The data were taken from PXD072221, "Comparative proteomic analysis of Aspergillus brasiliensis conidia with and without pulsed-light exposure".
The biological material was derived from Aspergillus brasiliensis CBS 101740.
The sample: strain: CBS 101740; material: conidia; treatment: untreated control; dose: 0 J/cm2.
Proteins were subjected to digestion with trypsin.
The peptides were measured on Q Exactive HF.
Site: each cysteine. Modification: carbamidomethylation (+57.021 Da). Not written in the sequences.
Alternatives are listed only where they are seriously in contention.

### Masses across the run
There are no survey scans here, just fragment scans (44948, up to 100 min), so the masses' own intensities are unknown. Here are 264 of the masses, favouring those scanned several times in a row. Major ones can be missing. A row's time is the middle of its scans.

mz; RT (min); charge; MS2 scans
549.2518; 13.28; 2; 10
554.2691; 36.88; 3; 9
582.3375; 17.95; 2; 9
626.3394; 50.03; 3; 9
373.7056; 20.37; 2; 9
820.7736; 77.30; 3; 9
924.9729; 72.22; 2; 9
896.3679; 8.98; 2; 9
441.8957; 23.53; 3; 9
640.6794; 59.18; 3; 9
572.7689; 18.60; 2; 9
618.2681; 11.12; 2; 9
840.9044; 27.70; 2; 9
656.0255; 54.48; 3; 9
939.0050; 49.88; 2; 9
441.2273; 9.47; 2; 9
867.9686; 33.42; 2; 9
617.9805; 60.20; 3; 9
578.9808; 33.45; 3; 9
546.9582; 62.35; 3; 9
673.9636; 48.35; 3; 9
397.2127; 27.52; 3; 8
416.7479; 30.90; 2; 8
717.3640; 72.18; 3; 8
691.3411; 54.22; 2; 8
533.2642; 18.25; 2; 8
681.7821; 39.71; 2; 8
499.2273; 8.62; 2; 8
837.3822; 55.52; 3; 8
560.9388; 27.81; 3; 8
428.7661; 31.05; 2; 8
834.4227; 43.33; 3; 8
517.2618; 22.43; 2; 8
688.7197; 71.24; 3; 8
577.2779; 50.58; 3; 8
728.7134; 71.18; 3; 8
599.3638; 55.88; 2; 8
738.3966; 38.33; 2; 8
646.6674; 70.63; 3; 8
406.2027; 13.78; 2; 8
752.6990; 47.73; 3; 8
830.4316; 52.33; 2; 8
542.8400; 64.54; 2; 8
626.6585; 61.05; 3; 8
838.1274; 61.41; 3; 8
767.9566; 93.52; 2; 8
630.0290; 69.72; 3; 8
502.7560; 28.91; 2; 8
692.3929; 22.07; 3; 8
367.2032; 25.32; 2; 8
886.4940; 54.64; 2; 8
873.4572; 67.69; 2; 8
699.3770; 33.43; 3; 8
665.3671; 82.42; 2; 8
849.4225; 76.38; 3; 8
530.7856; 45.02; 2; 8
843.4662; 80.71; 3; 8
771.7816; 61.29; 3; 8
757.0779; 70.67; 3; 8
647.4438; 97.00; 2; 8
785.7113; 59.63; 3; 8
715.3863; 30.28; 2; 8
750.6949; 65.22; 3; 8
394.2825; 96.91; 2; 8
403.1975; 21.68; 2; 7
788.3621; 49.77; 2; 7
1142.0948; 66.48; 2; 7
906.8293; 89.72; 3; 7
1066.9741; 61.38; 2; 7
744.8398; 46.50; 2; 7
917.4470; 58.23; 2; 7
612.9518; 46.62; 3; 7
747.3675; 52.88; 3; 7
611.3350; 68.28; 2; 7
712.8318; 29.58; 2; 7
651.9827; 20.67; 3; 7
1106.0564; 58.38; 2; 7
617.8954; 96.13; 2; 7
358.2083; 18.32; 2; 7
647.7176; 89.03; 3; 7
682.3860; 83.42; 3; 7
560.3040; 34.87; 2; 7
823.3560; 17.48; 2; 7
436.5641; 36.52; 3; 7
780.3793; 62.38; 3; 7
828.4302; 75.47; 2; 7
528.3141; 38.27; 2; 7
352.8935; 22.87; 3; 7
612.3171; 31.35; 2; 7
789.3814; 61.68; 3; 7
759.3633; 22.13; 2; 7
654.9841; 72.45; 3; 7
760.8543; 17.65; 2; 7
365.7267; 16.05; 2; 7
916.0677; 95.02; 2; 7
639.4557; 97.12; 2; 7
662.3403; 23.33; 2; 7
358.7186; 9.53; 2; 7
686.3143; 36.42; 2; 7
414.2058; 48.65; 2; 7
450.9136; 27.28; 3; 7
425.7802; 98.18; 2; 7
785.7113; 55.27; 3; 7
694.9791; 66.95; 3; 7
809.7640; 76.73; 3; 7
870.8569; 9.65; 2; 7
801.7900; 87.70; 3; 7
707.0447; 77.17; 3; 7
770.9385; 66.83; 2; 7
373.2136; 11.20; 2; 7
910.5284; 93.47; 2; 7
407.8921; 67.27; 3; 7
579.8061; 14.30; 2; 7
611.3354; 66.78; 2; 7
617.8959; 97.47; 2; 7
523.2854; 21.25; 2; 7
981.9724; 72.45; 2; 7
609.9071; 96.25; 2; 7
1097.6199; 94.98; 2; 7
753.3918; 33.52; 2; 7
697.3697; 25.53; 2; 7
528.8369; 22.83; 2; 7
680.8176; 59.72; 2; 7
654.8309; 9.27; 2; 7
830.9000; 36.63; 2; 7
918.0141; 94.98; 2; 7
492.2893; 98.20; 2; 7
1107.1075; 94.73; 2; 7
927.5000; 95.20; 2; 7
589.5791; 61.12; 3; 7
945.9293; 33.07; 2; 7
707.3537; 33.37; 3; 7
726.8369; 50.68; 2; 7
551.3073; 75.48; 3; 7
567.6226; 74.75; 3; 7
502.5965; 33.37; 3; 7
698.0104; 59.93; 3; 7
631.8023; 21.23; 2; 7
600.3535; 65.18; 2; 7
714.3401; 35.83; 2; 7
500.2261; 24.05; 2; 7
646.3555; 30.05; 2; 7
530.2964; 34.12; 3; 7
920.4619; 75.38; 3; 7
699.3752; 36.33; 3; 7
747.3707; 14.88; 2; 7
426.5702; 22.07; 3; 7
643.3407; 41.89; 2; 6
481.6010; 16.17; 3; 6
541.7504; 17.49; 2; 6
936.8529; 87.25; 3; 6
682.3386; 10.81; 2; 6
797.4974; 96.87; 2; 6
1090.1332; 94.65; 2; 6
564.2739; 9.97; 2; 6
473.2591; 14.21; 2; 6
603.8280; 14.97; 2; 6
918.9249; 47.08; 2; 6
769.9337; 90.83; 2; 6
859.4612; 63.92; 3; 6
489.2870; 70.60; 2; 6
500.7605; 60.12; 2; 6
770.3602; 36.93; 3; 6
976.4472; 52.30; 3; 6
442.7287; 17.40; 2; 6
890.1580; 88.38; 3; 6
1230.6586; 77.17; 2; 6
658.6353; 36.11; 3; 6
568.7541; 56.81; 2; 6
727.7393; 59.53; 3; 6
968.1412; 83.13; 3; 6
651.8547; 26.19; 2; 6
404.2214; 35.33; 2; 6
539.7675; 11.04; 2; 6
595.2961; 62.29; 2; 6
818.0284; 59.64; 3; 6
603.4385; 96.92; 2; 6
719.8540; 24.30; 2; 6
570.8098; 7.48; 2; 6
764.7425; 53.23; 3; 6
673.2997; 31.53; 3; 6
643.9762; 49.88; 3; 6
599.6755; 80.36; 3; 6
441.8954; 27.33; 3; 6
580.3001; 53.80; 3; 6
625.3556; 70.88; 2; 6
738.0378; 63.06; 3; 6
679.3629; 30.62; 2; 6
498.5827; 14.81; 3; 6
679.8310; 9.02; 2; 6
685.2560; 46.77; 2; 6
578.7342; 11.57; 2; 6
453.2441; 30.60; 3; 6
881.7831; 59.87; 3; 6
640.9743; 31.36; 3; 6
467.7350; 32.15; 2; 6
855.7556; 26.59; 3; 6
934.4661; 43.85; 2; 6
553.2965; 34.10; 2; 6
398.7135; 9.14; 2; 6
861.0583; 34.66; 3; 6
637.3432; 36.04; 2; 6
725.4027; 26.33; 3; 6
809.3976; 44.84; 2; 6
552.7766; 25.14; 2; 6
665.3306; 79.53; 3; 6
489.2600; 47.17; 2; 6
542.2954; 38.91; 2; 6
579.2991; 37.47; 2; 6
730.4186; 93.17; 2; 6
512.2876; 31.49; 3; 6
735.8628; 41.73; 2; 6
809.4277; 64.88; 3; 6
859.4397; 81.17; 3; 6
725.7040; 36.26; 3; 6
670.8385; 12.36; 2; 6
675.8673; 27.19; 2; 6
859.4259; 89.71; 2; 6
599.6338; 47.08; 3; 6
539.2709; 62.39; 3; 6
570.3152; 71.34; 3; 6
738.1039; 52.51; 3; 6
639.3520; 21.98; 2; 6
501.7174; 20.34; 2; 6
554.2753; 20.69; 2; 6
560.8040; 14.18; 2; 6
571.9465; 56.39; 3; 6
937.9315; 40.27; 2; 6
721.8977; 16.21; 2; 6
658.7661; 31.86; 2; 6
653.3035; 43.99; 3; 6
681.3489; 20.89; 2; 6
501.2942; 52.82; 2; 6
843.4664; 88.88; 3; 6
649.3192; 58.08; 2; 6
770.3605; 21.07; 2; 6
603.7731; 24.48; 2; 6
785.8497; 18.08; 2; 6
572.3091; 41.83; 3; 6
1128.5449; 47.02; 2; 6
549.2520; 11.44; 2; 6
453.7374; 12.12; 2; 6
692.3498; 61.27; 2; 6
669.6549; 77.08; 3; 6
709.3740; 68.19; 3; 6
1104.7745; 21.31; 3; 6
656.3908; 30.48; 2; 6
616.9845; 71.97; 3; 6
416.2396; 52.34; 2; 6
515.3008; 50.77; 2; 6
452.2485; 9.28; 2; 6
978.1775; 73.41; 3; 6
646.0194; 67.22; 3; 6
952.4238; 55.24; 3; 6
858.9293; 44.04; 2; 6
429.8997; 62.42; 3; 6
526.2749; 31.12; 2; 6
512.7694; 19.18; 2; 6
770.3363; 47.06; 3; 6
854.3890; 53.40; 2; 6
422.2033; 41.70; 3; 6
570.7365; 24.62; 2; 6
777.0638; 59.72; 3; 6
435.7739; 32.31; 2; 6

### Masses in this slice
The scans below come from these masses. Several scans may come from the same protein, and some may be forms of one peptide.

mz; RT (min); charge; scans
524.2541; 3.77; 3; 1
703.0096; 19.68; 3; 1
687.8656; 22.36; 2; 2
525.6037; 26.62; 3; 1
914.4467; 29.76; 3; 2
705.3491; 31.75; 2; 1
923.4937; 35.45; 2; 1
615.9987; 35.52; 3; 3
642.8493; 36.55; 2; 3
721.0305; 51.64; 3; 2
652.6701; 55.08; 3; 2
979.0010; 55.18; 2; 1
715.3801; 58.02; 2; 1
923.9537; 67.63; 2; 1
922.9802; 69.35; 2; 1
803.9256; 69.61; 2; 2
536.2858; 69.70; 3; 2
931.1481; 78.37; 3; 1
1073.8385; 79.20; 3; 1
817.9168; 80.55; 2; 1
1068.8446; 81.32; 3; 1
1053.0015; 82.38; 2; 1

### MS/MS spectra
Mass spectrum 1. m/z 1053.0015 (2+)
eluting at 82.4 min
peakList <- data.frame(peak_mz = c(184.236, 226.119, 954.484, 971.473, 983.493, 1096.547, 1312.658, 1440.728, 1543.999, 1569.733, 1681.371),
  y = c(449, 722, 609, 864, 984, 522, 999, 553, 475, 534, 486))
Best hit: YPQFEQSEIFSLQDAFR
Assignment confidence: high
From: Fimbrin (ASPBRDRAFT_59044, A0A1L9U7G7)
What each peak is: 226.119 internal PQ | 971.473 y16^2 | 983.493 y8 | 1312.658 y11 | 1440.728 y12 | 1569.733 y13

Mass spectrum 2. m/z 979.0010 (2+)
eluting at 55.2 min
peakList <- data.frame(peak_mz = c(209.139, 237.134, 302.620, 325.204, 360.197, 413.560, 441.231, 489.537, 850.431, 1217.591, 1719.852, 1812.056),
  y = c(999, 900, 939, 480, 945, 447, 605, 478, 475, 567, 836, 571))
Best hit: HVGFSLVGVQGADITDGQR with an M+1 precursor
Assignment confidence: low
From: Fimbrin (ASPBRDRAFT_59044, A0A1L9U7G7), if the peptide is right
What each peak is: 209.139 a2 | 237.134 b2 | 360.197 y3 | 441.231 b4 | 1719.852 y17

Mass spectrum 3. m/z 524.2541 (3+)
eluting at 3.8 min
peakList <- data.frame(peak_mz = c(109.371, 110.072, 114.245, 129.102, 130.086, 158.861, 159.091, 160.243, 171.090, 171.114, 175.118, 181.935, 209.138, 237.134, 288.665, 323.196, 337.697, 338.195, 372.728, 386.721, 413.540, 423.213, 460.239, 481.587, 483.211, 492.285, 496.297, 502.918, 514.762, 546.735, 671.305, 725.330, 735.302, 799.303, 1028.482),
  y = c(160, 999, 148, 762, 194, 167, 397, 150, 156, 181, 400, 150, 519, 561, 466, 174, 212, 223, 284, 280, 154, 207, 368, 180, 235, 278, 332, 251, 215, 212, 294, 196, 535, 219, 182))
Best hit: HVNKPPVSGGEM[+15.9949]M[+15.9949]R
Assignment confidence: high
From: Fimbrin (ASPBRDRAFT_59044, A0A1L9U7G7)
What each peak is: 110.072 imm H | 175.118 y1 | 209.138 a2 | 237.134 b2 | 288.665 b5^2 | 386.721 b7^2 | 502.918 prec-CH4SO^3 | 546.735 y10^2 | 735.302 y7-CH4SO | 799.303 y7 | 1028.482 y10-CH4SO

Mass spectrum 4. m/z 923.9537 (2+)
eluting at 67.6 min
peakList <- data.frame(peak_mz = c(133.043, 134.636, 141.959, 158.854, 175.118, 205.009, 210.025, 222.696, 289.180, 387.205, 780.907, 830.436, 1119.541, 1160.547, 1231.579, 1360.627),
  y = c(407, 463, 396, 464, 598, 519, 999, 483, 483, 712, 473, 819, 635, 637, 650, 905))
Best hit: ILCVEATNDGLQLEDR with an M+1 precursor
Assignment confidence: high
From: Uncharacterized protein (ASPBRDRAFT_48613, A0A1L9U4S3)
What each peak is: 133.043 imm C(cam) | 175.118 y1 | 387.205 b3 | 830.436 y7 | 1160.547 y10 | 1231.579 y11 | 1360.627 y12

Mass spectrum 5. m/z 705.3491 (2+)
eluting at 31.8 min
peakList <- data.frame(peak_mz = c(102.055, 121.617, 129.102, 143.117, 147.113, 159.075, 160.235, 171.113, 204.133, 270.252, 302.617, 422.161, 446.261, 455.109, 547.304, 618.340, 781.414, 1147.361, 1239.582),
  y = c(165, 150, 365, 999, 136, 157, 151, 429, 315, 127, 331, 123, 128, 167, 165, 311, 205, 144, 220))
Best hit: AVENTNYATELGK
Assignment confidence: very high
From: Fimbrin (ASPBRDRAFT_59044, A0A1L9U7G7)
What each peak is: 102.055 imm E | 129.102 y1-H2O | 143.117 a2 | 147.113 y1 | 171.113 b2 | 204.133 y2 | 446.261 y4 | 547.304 y5 | 618.340 y6 | 781.414 y7 | 1239.582 y11

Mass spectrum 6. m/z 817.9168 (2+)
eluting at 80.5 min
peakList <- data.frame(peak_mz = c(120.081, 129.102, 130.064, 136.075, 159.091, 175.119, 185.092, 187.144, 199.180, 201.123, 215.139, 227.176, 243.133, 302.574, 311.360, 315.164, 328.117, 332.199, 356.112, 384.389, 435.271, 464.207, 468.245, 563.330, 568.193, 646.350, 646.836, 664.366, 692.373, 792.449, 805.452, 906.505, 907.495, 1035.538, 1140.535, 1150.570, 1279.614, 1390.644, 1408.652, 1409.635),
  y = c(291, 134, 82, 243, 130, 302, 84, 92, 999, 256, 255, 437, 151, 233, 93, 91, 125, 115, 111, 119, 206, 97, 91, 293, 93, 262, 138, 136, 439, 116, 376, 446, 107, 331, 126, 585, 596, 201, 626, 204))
Best hit: LLEEDETLEQFLR
Assignment confidence: very high
From: Fimbrin (ASPBRDRAFT_59044, A0A1L9U7G7)
What each peak is: 120.081 imm F | 175.119 y1 | 187.144 internal TL-CO | 199.180 a2 | 215.139 internal TL | 227.176 b2 | 243.133 internal LE | 435.271 y3 | 563.330 y4 | 692.373 y5 | 805.452 y6 | 906.505 y7 | 1035.538 y8 | 1150.570 y9 | 1279.614 y10 | 1390.644 y11-H2O | 1408.652 y11

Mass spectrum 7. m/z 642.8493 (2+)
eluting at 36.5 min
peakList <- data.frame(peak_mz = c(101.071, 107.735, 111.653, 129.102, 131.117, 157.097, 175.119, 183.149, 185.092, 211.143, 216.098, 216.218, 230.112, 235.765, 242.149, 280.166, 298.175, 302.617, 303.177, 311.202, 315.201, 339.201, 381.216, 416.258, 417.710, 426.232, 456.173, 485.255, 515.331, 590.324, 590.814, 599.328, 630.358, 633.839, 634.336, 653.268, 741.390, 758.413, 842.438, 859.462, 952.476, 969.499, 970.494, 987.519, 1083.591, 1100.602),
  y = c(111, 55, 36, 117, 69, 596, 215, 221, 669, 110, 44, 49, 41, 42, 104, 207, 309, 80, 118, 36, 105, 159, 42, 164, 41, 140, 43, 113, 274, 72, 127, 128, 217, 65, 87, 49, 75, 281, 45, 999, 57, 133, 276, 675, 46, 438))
Best hit: SPLQTQDVLQR
Assignment confidence: very high
From: Fimbrin (ASPBRDRAFT_59044, A0A1L9U7G7)
What each peak is: 101.071 imm Q | 157.097 a2 | 175.119 y1 | 183.149 internal PL-CO | 185.092 b2 | 211.143 internal PL | 230.112 internal QT | 242.149 internal LQ | 280.166 b3-H2O | 298.175 b3 | 303.177 y2 | 339.201 internal PLQ | 416.258 y3 | 426.232 b4 | 485.255 y8-H2O^2 | 515.331 y4 | 590.324 y10-H2O^2 | 590.814 y10-NH3^2 | 599.328 y10^2 | 630.358 y5 | 633.839 prec-H2O^2 | 634.336 prec-NH3^2 | 741.390 y6-NH3 | 758.413 y6 | 842.438 y7-NH3 | 859.462 y7 | 969.499 y8-H2O | 970.494 y8-NH3 | 987.519 y8 | 1100.602 y9

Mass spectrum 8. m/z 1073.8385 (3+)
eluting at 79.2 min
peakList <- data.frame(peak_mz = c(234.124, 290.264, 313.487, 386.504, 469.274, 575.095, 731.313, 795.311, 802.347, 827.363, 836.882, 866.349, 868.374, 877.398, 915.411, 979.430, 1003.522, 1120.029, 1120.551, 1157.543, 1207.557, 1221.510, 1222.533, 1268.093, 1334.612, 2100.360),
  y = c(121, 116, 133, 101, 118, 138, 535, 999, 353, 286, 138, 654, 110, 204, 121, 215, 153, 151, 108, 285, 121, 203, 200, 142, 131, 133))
Best hit: VTNFSSDVKDAEN[+0.9840]YTVLLNQLAPEM[+15.9949]CSR with an M+1 precursor
Assignment confidence: very low
Runners-up: VTN[+0.9840]FSSDVKDAENYTVLLNQLAPEM[+15.9949]CSR with an M+1 precursor (very low)
From: Fimbrin (ASPBRDRAFT_59044, A0A1L9U7G7), if the peptide is right
What each peak is, assuming the first: 469.274 internal LLNQ | 731.313 y6-CH4SO | 795.311 y6 | 802.347 y7-CH4SO | 836.882 b15^2 | 866.349 y7 | 877.398 b16-H2O^2 | 979.430 y8 | 1120.551 b20^2 | 1334.612 y11

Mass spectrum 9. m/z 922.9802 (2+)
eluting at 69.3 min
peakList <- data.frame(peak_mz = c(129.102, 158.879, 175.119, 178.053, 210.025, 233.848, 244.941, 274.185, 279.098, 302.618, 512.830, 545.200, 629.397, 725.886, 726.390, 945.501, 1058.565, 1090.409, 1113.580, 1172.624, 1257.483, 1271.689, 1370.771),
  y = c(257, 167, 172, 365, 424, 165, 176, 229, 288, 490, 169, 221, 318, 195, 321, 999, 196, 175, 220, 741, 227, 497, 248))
Best hit: GIGCSVVNIGSGDIIEVR
Assignment confidence: high
From: Fimbrin (ASPBRDRAFT_59044, A0A1L9U7G7)
What each peak is: 175.119 y1 | 274.185 y2 | 629.397 y5 | 945.501 y9 | 1058.565 y10 | 1172.624 y11 | 1271.689 y12 | 1370.771 y13

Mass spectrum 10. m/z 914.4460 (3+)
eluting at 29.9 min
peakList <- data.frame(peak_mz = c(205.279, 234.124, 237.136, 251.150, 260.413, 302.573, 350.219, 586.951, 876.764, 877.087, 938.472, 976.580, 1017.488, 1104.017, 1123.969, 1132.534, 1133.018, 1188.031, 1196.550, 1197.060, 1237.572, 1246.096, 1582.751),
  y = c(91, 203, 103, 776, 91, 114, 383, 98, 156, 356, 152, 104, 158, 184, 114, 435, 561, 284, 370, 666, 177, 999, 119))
Best hit: IHVQGSSANVTHTINEDERTEFTR
Assignment confidence: low
From: Fimbrin (ASPBRDRAFT_59044, A0A1L9U7G7), if the peptide is right
What each peak is: 237.136 internal HV | 251.150 b2 | 350.219 b3 | 938.472 y7 | 1104.017 y19^2 | 1132.534 y20^2 | 1188.031 y21-NH3^2 | 1196.550 y21^2 | 1197.060 y21^2 iso1 | 1237.572 y22-NH3^2 | 1246.096 y22^2

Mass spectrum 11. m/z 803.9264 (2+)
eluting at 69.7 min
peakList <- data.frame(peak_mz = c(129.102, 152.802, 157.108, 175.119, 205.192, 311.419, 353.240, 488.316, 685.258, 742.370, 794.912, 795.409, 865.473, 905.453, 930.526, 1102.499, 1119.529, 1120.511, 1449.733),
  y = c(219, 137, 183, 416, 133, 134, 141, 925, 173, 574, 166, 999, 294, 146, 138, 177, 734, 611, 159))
Best hit: RVELEDYVDLISR
Assignment confidence: high
From: Fimbrin (ASPBRDRAFT_59044, A0A1L9U7G7)
What each peak is: 157.108 y1-H2O | 175.119 y1 | 488.316 y4 | 742.370 b6 | 794.912 prec-H2O^2 | 795.409 prec-NH3^2 | 865.473 y7 | 1102.499 b9-NH3 | 1119.529 b9

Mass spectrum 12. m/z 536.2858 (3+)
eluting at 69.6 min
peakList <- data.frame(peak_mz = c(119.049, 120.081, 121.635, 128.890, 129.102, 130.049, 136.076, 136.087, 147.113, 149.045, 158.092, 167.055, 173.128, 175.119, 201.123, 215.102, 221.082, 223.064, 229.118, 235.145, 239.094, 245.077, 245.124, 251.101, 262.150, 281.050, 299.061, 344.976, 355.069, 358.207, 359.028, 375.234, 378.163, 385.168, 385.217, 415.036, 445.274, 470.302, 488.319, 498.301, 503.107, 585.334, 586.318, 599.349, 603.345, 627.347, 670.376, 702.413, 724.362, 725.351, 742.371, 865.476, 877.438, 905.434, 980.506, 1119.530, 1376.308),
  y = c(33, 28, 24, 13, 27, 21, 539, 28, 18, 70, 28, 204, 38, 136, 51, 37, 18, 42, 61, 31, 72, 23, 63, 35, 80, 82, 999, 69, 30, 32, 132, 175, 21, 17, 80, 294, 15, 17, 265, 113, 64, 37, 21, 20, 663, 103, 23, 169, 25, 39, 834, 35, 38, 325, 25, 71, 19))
The same neutral mass as scan 11, in a different charge state and at about the same time. Recurring here: scan 11's b6, b9, y1, y4 and y7.
Best hit: RVELEDYVDLISR
Assignment confidence: very high
From: Fimbrin (ASPBRDRAFT_59044, A0A1L9U7G7)
What each peak is: 120.081 b2-NH3^2 | 136.076 imm Y | 158.092 y1-NH3 | 173.128 internal IS-CO | 175.119 y1 | 201.123 internal IS | 215.102 internal VD | 229.118 internal VE | 245.077 internal ED | 245.124 y2-NH3 | 262.150 y2 | 358.207 y3-NH3 | 375.234 y3 | 378.163 internal DYV | 385.217 b3 | 488.319 y4 | 498.301 b4 | 585.334 y5-H2O | 586.318 y5-NH3 | 599.349 a5 | 603.345 y5 | 627.347 b5 | 702.413 y6 | 724.362 b6-H2O | 725.351 b6-NH3 | 742.371 b6 | 865.476 y7 | 877.438 a7 | 905.434 b7 | 980.506 y8 | 1119.530 b9

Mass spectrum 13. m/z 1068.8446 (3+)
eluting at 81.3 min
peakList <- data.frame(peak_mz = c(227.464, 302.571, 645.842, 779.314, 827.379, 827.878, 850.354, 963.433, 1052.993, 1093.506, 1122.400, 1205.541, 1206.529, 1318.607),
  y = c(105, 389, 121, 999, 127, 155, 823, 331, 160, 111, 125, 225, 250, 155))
Best hit: VTNFSSDVKDAENYTVLLNQLAPEMCSR with an M+3 precursor
Assignment confidence: very low
Runners-up: VTNFSSDVKDAEN[+0.9840]YTVLLNQLAPEMCSR with an M+2 precursor (very low)
From: Fimbrin (ASPBRDRAFT_59044, A0A1L9U7G7), if the peptide is right
What each peak is, assuming the first: 779.314 y6 | 827.379 b15-H2O^2 | 827.878 b15-NH3^2 | 850.354 y7 | 963.433 y8 | 1093.506 b10 | 1205.541 y10 | 1318.607 y11

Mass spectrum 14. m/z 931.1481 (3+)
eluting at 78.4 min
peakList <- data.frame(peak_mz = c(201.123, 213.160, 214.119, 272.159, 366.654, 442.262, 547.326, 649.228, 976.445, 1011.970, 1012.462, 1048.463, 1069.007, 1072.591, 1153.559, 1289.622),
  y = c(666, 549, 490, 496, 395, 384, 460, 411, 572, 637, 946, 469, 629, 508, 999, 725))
Best hit: LVTGLGLIAENGCFVREPNSDTWLK with an M+2 precursor
Assignment confidence: very low
Runners-up: LVTGLGLIAEN[+0.9840]GCFVREPNSDTWLK with an M+1 precursor (very low)
From: Uncharacterized protein (ASPBRDRAFT_48613, A0A1L9U4S3), if the peptide is right
What each peak is, assuming the first: 213.160 b2 | 272.159 internal TGL | 547.326 y4 | 976.445 y16^2 | 1011.970 y17^2 | 1153.559 y20^2

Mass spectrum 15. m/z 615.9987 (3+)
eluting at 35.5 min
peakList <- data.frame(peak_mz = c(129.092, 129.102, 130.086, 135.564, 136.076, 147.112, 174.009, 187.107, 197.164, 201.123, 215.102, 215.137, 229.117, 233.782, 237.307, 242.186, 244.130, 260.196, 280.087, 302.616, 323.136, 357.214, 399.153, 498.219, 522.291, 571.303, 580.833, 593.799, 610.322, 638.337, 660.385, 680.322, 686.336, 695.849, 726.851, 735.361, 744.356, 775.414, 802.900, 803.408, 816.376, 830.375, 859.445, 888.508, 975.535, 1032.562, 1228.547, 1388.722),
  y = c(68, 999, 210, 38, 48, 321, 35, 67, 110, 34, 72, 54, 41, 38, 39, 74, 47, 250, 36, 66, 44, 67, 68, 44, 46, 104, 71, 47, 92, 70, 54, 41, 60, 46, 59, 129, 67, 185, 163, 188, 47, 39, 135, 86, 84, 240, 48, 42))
Best hit: KLDVDDKGSLDEATVIK
Assignment confidence: very high
From: Fimbrin (ASPBRDRAFT_59044, A0A1L9U7G7)
What each peak is: 129.102 y1-H2O | 130.086 y1-NH3 | 147.112 y1 | 187.107 internal DV-CO | 201.123 internal SL | 215.102 internal DV | 229.117 internal LD | 242.186 b2 | 244.130 internal DK | 260.196 y2 | 357.214 b3 | 571.303 b5 | 580.833 y11^2 | 593.799 b11^2 | 610.322 prec-NH3^3 | 638.337 y12^2 | 660.385 y6 | 686.336 b6 | 695.849 y13^2 | 735.361 b14-H2O^2 | 744.356 b14^2 | 775.414 y7 | 802.900 y15^2 | 803.408 y15^2 iso1 | 859.445 y16^2 | 888.508 y8 | 975.535 y9 | 1032.562 y10

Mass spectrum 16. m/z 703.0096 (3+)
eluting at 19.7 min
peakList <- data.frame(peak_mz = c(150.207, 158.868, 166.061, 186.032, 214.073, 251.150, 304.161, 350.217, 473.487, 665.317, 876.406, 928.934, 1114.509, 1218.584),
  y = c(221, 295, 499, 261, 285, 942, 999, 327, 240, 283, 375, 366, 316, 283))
Best hit: IHVQGSSANVTHTINEDER
Assignment confidence: high
From: Fimbrin (ASPBRDRAFT_59044, A0A1L9U7G7)
What each peak is: 251.150 b2 | 304.161 y2 | 350.217 b3 | 665.317 y18^3 | 876.406 y7 | 928.934 y17^2 | 1114.509 y9

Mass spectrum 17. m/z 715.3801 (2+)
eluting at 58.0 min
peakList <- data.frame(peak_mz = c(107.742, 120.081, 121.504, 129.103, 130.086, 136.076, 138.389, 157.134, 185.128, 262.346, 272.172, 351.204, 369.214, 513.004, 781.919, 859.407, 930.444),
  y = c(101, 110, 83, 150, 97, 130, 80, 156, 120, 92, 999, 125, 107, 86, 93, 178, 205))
Best hit: AITTLAELTEDPR
Assignment confidence: high
From: Uncharacterized protein (ASPBRDRAFT_48613, A0A1L9U4S3)
What each peak is: 157.134 a2 | 185.128 b2 | 272.172 y2 | 369.214 b4-H2O | 859.407 y7 | 930.444 y8

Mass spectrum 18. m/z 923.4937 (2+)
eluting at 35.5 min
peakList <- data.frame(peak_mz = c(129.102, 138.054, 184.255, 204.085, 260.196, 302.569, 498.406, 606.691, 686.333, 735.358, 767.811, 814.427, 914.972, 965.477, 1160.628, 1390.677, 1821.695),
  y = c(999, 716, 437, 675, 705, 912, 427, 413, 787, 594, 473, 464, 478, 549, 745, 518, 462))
Best hit: KLDVDDKGSLDEATVIK
Assignment confidence: low
From: Fimbrin (ASPBRDRAFT_59044, A0A1L9U7G7), if the peptide is right
What each peak is: 129.102 y1-H2O | 260.196 y2 | 686.333 b6 | 735.358 b14-H2O^2 | 814.427 b7 | 914.972 prec-NH3^2

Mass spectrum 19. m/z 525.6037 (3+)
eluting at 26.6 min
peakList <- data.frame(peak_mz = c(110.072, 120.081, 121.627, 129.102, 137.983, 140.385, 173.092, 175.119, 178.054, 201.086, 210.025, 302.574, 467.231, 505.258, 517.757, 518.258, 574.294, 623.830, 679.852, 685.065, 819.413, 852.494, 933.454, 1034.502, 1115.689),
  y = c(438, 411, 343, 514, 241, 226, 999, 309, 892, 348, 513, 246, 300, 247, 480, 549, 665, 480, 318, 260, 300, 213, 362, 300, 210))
Best hit: AEQVLTNADKLGCR
Assignment confidence: very high
From: Fimbrin (ASPBRDRAFT_59044, A0A1L9U7G7)
What each peak is: 173.092 a2 | 175.119 y1 | 201.086 b2 | 467.231 y8^2 | 505.258 y4 | 517.757 y9^2 | 518.258 y9^2 iso1 | 574.294 y10^2 | 623.830 y11^2 | 819.413 y7 | 933.454 y8 | 1034.502 y9

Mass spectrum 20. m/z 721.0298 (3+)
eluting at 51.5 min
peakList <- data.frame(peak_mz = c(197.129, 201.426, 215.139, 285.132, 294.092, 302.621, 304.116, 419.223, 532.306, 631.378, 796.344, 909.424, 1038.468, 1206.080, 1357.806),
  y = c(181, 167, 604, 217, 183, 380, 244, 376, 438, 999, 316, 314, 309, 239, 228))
Best hit: ELNAFHMTENNNIVINSAK with an M+2 precursor
Assignment confidence: low
From: Fimbrin (ASPBRDRAFT_59044, A0A1L9U7G7), if the peptide is right
What each peak is: 215.139 a2 | 285.132 internal FH | 419.223 y4 | 532.306 y5 | 631.378 y6

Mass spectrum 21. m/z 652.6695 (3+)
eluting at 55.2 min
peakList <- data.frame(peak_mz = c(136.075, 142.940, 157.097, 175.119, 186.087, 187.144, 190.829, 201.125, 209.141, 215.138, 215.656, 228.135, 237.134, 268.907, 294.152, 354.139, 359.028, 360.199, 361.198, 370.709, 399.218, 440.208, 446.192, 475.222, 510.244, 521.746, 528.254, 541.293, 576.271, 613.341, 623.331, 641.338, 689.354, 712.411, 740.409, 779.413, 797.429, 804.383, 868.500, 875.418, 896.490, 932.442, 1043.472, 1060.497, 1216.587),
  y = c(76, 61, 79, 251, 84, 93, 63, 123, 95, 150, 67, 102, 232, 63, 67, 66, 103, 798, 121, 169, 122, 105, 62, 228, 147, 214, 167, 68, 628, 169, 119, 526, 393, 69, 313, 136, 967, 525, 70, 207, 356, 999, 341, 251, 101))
Best hit: HVGFSLVGVQGADITDGQR
Assignment confidence: very high
From: Fimbrin (ASPBRDRAFT_59044, A0A1L9U7G7)
What each peak is: 157.097 internal VG | 175.119 y1 | 186.087 internal QG | 187.144 internal IT-CO | 201.125 internal SL | 209.141 a2 | 215.138 internal IT | 228.135 internal VQ | 237.134 b2 | 294.152 b3 | 360.199 y3 | 370.709 b7^2 | 399.218 b8^2 | 475.222 y4 | 510.244 b5-H2O | 521.746 y10-H2O^2 | 528.254 b5 | 541.293 b11^2 | 576.271 y5 | 613.341 a6 | 623.331 b6-H2O | 641.338 b6 | 689.354 y6 | 712.411 a7 | 740.409 b7 | 779.413 b8-H2O | 797.429 b8 | 804.383 y7 | 868.500 a9 | 875.418 y8 | 896.490 b9 | 932.442 y9 | 1043.472 y10-NH3 | 1060.497 y10 | 1216.587 y12

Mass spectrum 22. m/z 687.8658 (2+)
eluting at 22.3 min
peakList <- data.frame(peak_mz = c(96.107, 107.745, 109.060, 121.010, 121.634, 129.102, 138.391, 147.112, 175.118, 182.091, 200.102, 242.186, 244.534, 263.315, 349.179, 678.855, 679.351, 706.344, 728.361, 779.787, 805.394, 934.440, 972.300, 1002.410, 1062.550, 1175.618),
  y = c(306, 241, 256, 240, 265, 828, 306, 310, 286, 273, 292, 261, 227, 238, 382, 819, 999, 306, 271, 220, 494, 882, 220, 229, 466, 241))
Best hit: QALKEVELDSSR
Assignment confidence: very high
From: Fimbrin (ASPBRDRAFT_59044, A0A1L9U7G7)
What each peak is: 175.118 y1 | 182.091 b2-H2O | 200.102 b2 | 242.186 internal LK | 349.179 y3 | 678.855 prec-H2O^2 | 679.351 prec-NH3^2 | 706.344 y6 | 805.394 y7 | 934.440 y8 | 1062.550 y9 | 1175.618 y10

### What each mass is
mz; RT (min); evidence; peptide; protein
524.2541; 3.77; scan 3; HVNKPPVSGGEM[+15.9949]M[+15.9949]R; Fimbrin (A0A1L9U7G7)
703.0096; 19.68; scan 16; IHVQGSSANVTHTINEDER; Fimbrin (A0A1L9U7G7)
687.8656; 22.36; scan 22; QALKEVELDSSR; Fimbrin (A0A1L9U7G7)
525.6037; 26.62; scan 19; AEQVLTNADKLGCR; Fimbrin (A0A1L9U7G7)
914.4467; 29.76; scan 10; IHVQGSSANVTHTINEDERTEFTR (uncertain); Fimbrin (A0A1L9U7G7), if the peptide is right
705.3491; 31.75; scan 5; AVENTNYATELGK; Fimbrin (A0A1L9U7G7)
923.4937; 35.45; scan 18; KLDVDDKGSLDEATVIK (uncertain); Fimbrin (A0A1L9U7G7), if the peptide is right
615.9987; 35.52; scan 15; KLDVDDKGSLDEATVIK; Fimbrin (A0A1L9U7G7)
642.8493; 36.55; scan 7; SPLQTQDVLQR; Fimbrin (A0A1L9U7G7)
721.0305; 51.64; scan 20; ELNAFHMTENNNIVINSAK with an M+2 precursor (uncertain); Fimbrin (A0A1L9U7G7), if the peptide is right
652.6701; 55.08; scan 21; HVGFSLVGVQGADITDGQR; Fimbrin (A0A1L9U7G7)
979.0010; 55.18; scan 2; HVGFSLVGVQGADITDGQR with an M+1 precursor (uncertain); Fimbrin (A0A1L9U7G7), if the peptide is right
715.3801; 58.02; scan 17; AITTLAELTEDPR; Uncharacterized protein (A0A1L9U4S3)
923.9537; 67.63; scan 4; ILCVEATNDGLQLEDR with an M+1 precursor; Uncharacterized protein (A0A1L9U4S3)
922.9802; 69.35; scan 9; GIGCSVVNIGSGDIIEVR; Fimbrin (A0A1L9U7G7)
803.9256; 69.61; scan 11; RVELEDYVDLISR; Fimbrin (A0A1L9U7G7)
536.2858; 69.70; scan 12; RVELEDYVDLISR; Fimbrin (A0A1L9U7G7)
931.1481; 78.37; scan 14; LVTGLGLIAENGCFVREPNSDTWLK with an M+2 precursor (only a guess); Uncharacterized protein (A0A1L9U4S3), if the peptide is right
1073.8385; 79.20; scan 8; VTNFSSDVKDAEN[+0.9840]YTVLLNQLAPEM[+15.9949]CSR with an M+1 precursor (only a guess); Fimbrin (A0A1L9U7G7), if the peptide is right
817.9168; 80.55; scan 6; LLEEDETLEQFLR; Fimbrin (A0A1L9U7G7)
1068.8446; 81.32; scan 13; VTNFSSDVKDAENYTVLLNQLAPEMCSR with an M+3 precursor (only a guess); Fimbrin (A0A1L9U7G7), if the peptide is right
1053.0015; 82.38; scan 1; YPQFEQSEIFSLQDAFR; Fimbrin (A0A1L9U7G7)

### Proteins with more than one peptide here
- Scans 1, 3, 5, 6, 7, 9, 11, 12, 15, 16, 19, 21 and 22: 12 peptides of Fimbrin (ASPBRDRAFT_59044, A0A1L9U7G7). These scans cover residues 13-46, 61-85, 123-141, 226-243, 274-286, 338-362, 459-472 and 475-506 of its 647 residues. Scans 2, 8, 10, 13, 18 and 20 may belong here too.
- Scans 4 and 17: 2 peptides of Uncharacterized protein (ASPBRDRAFT_48613, A0A1L9U4S3). These scans cover residues 379-394 and 690-702 of its 926 residues. Scan 14 may belong here too.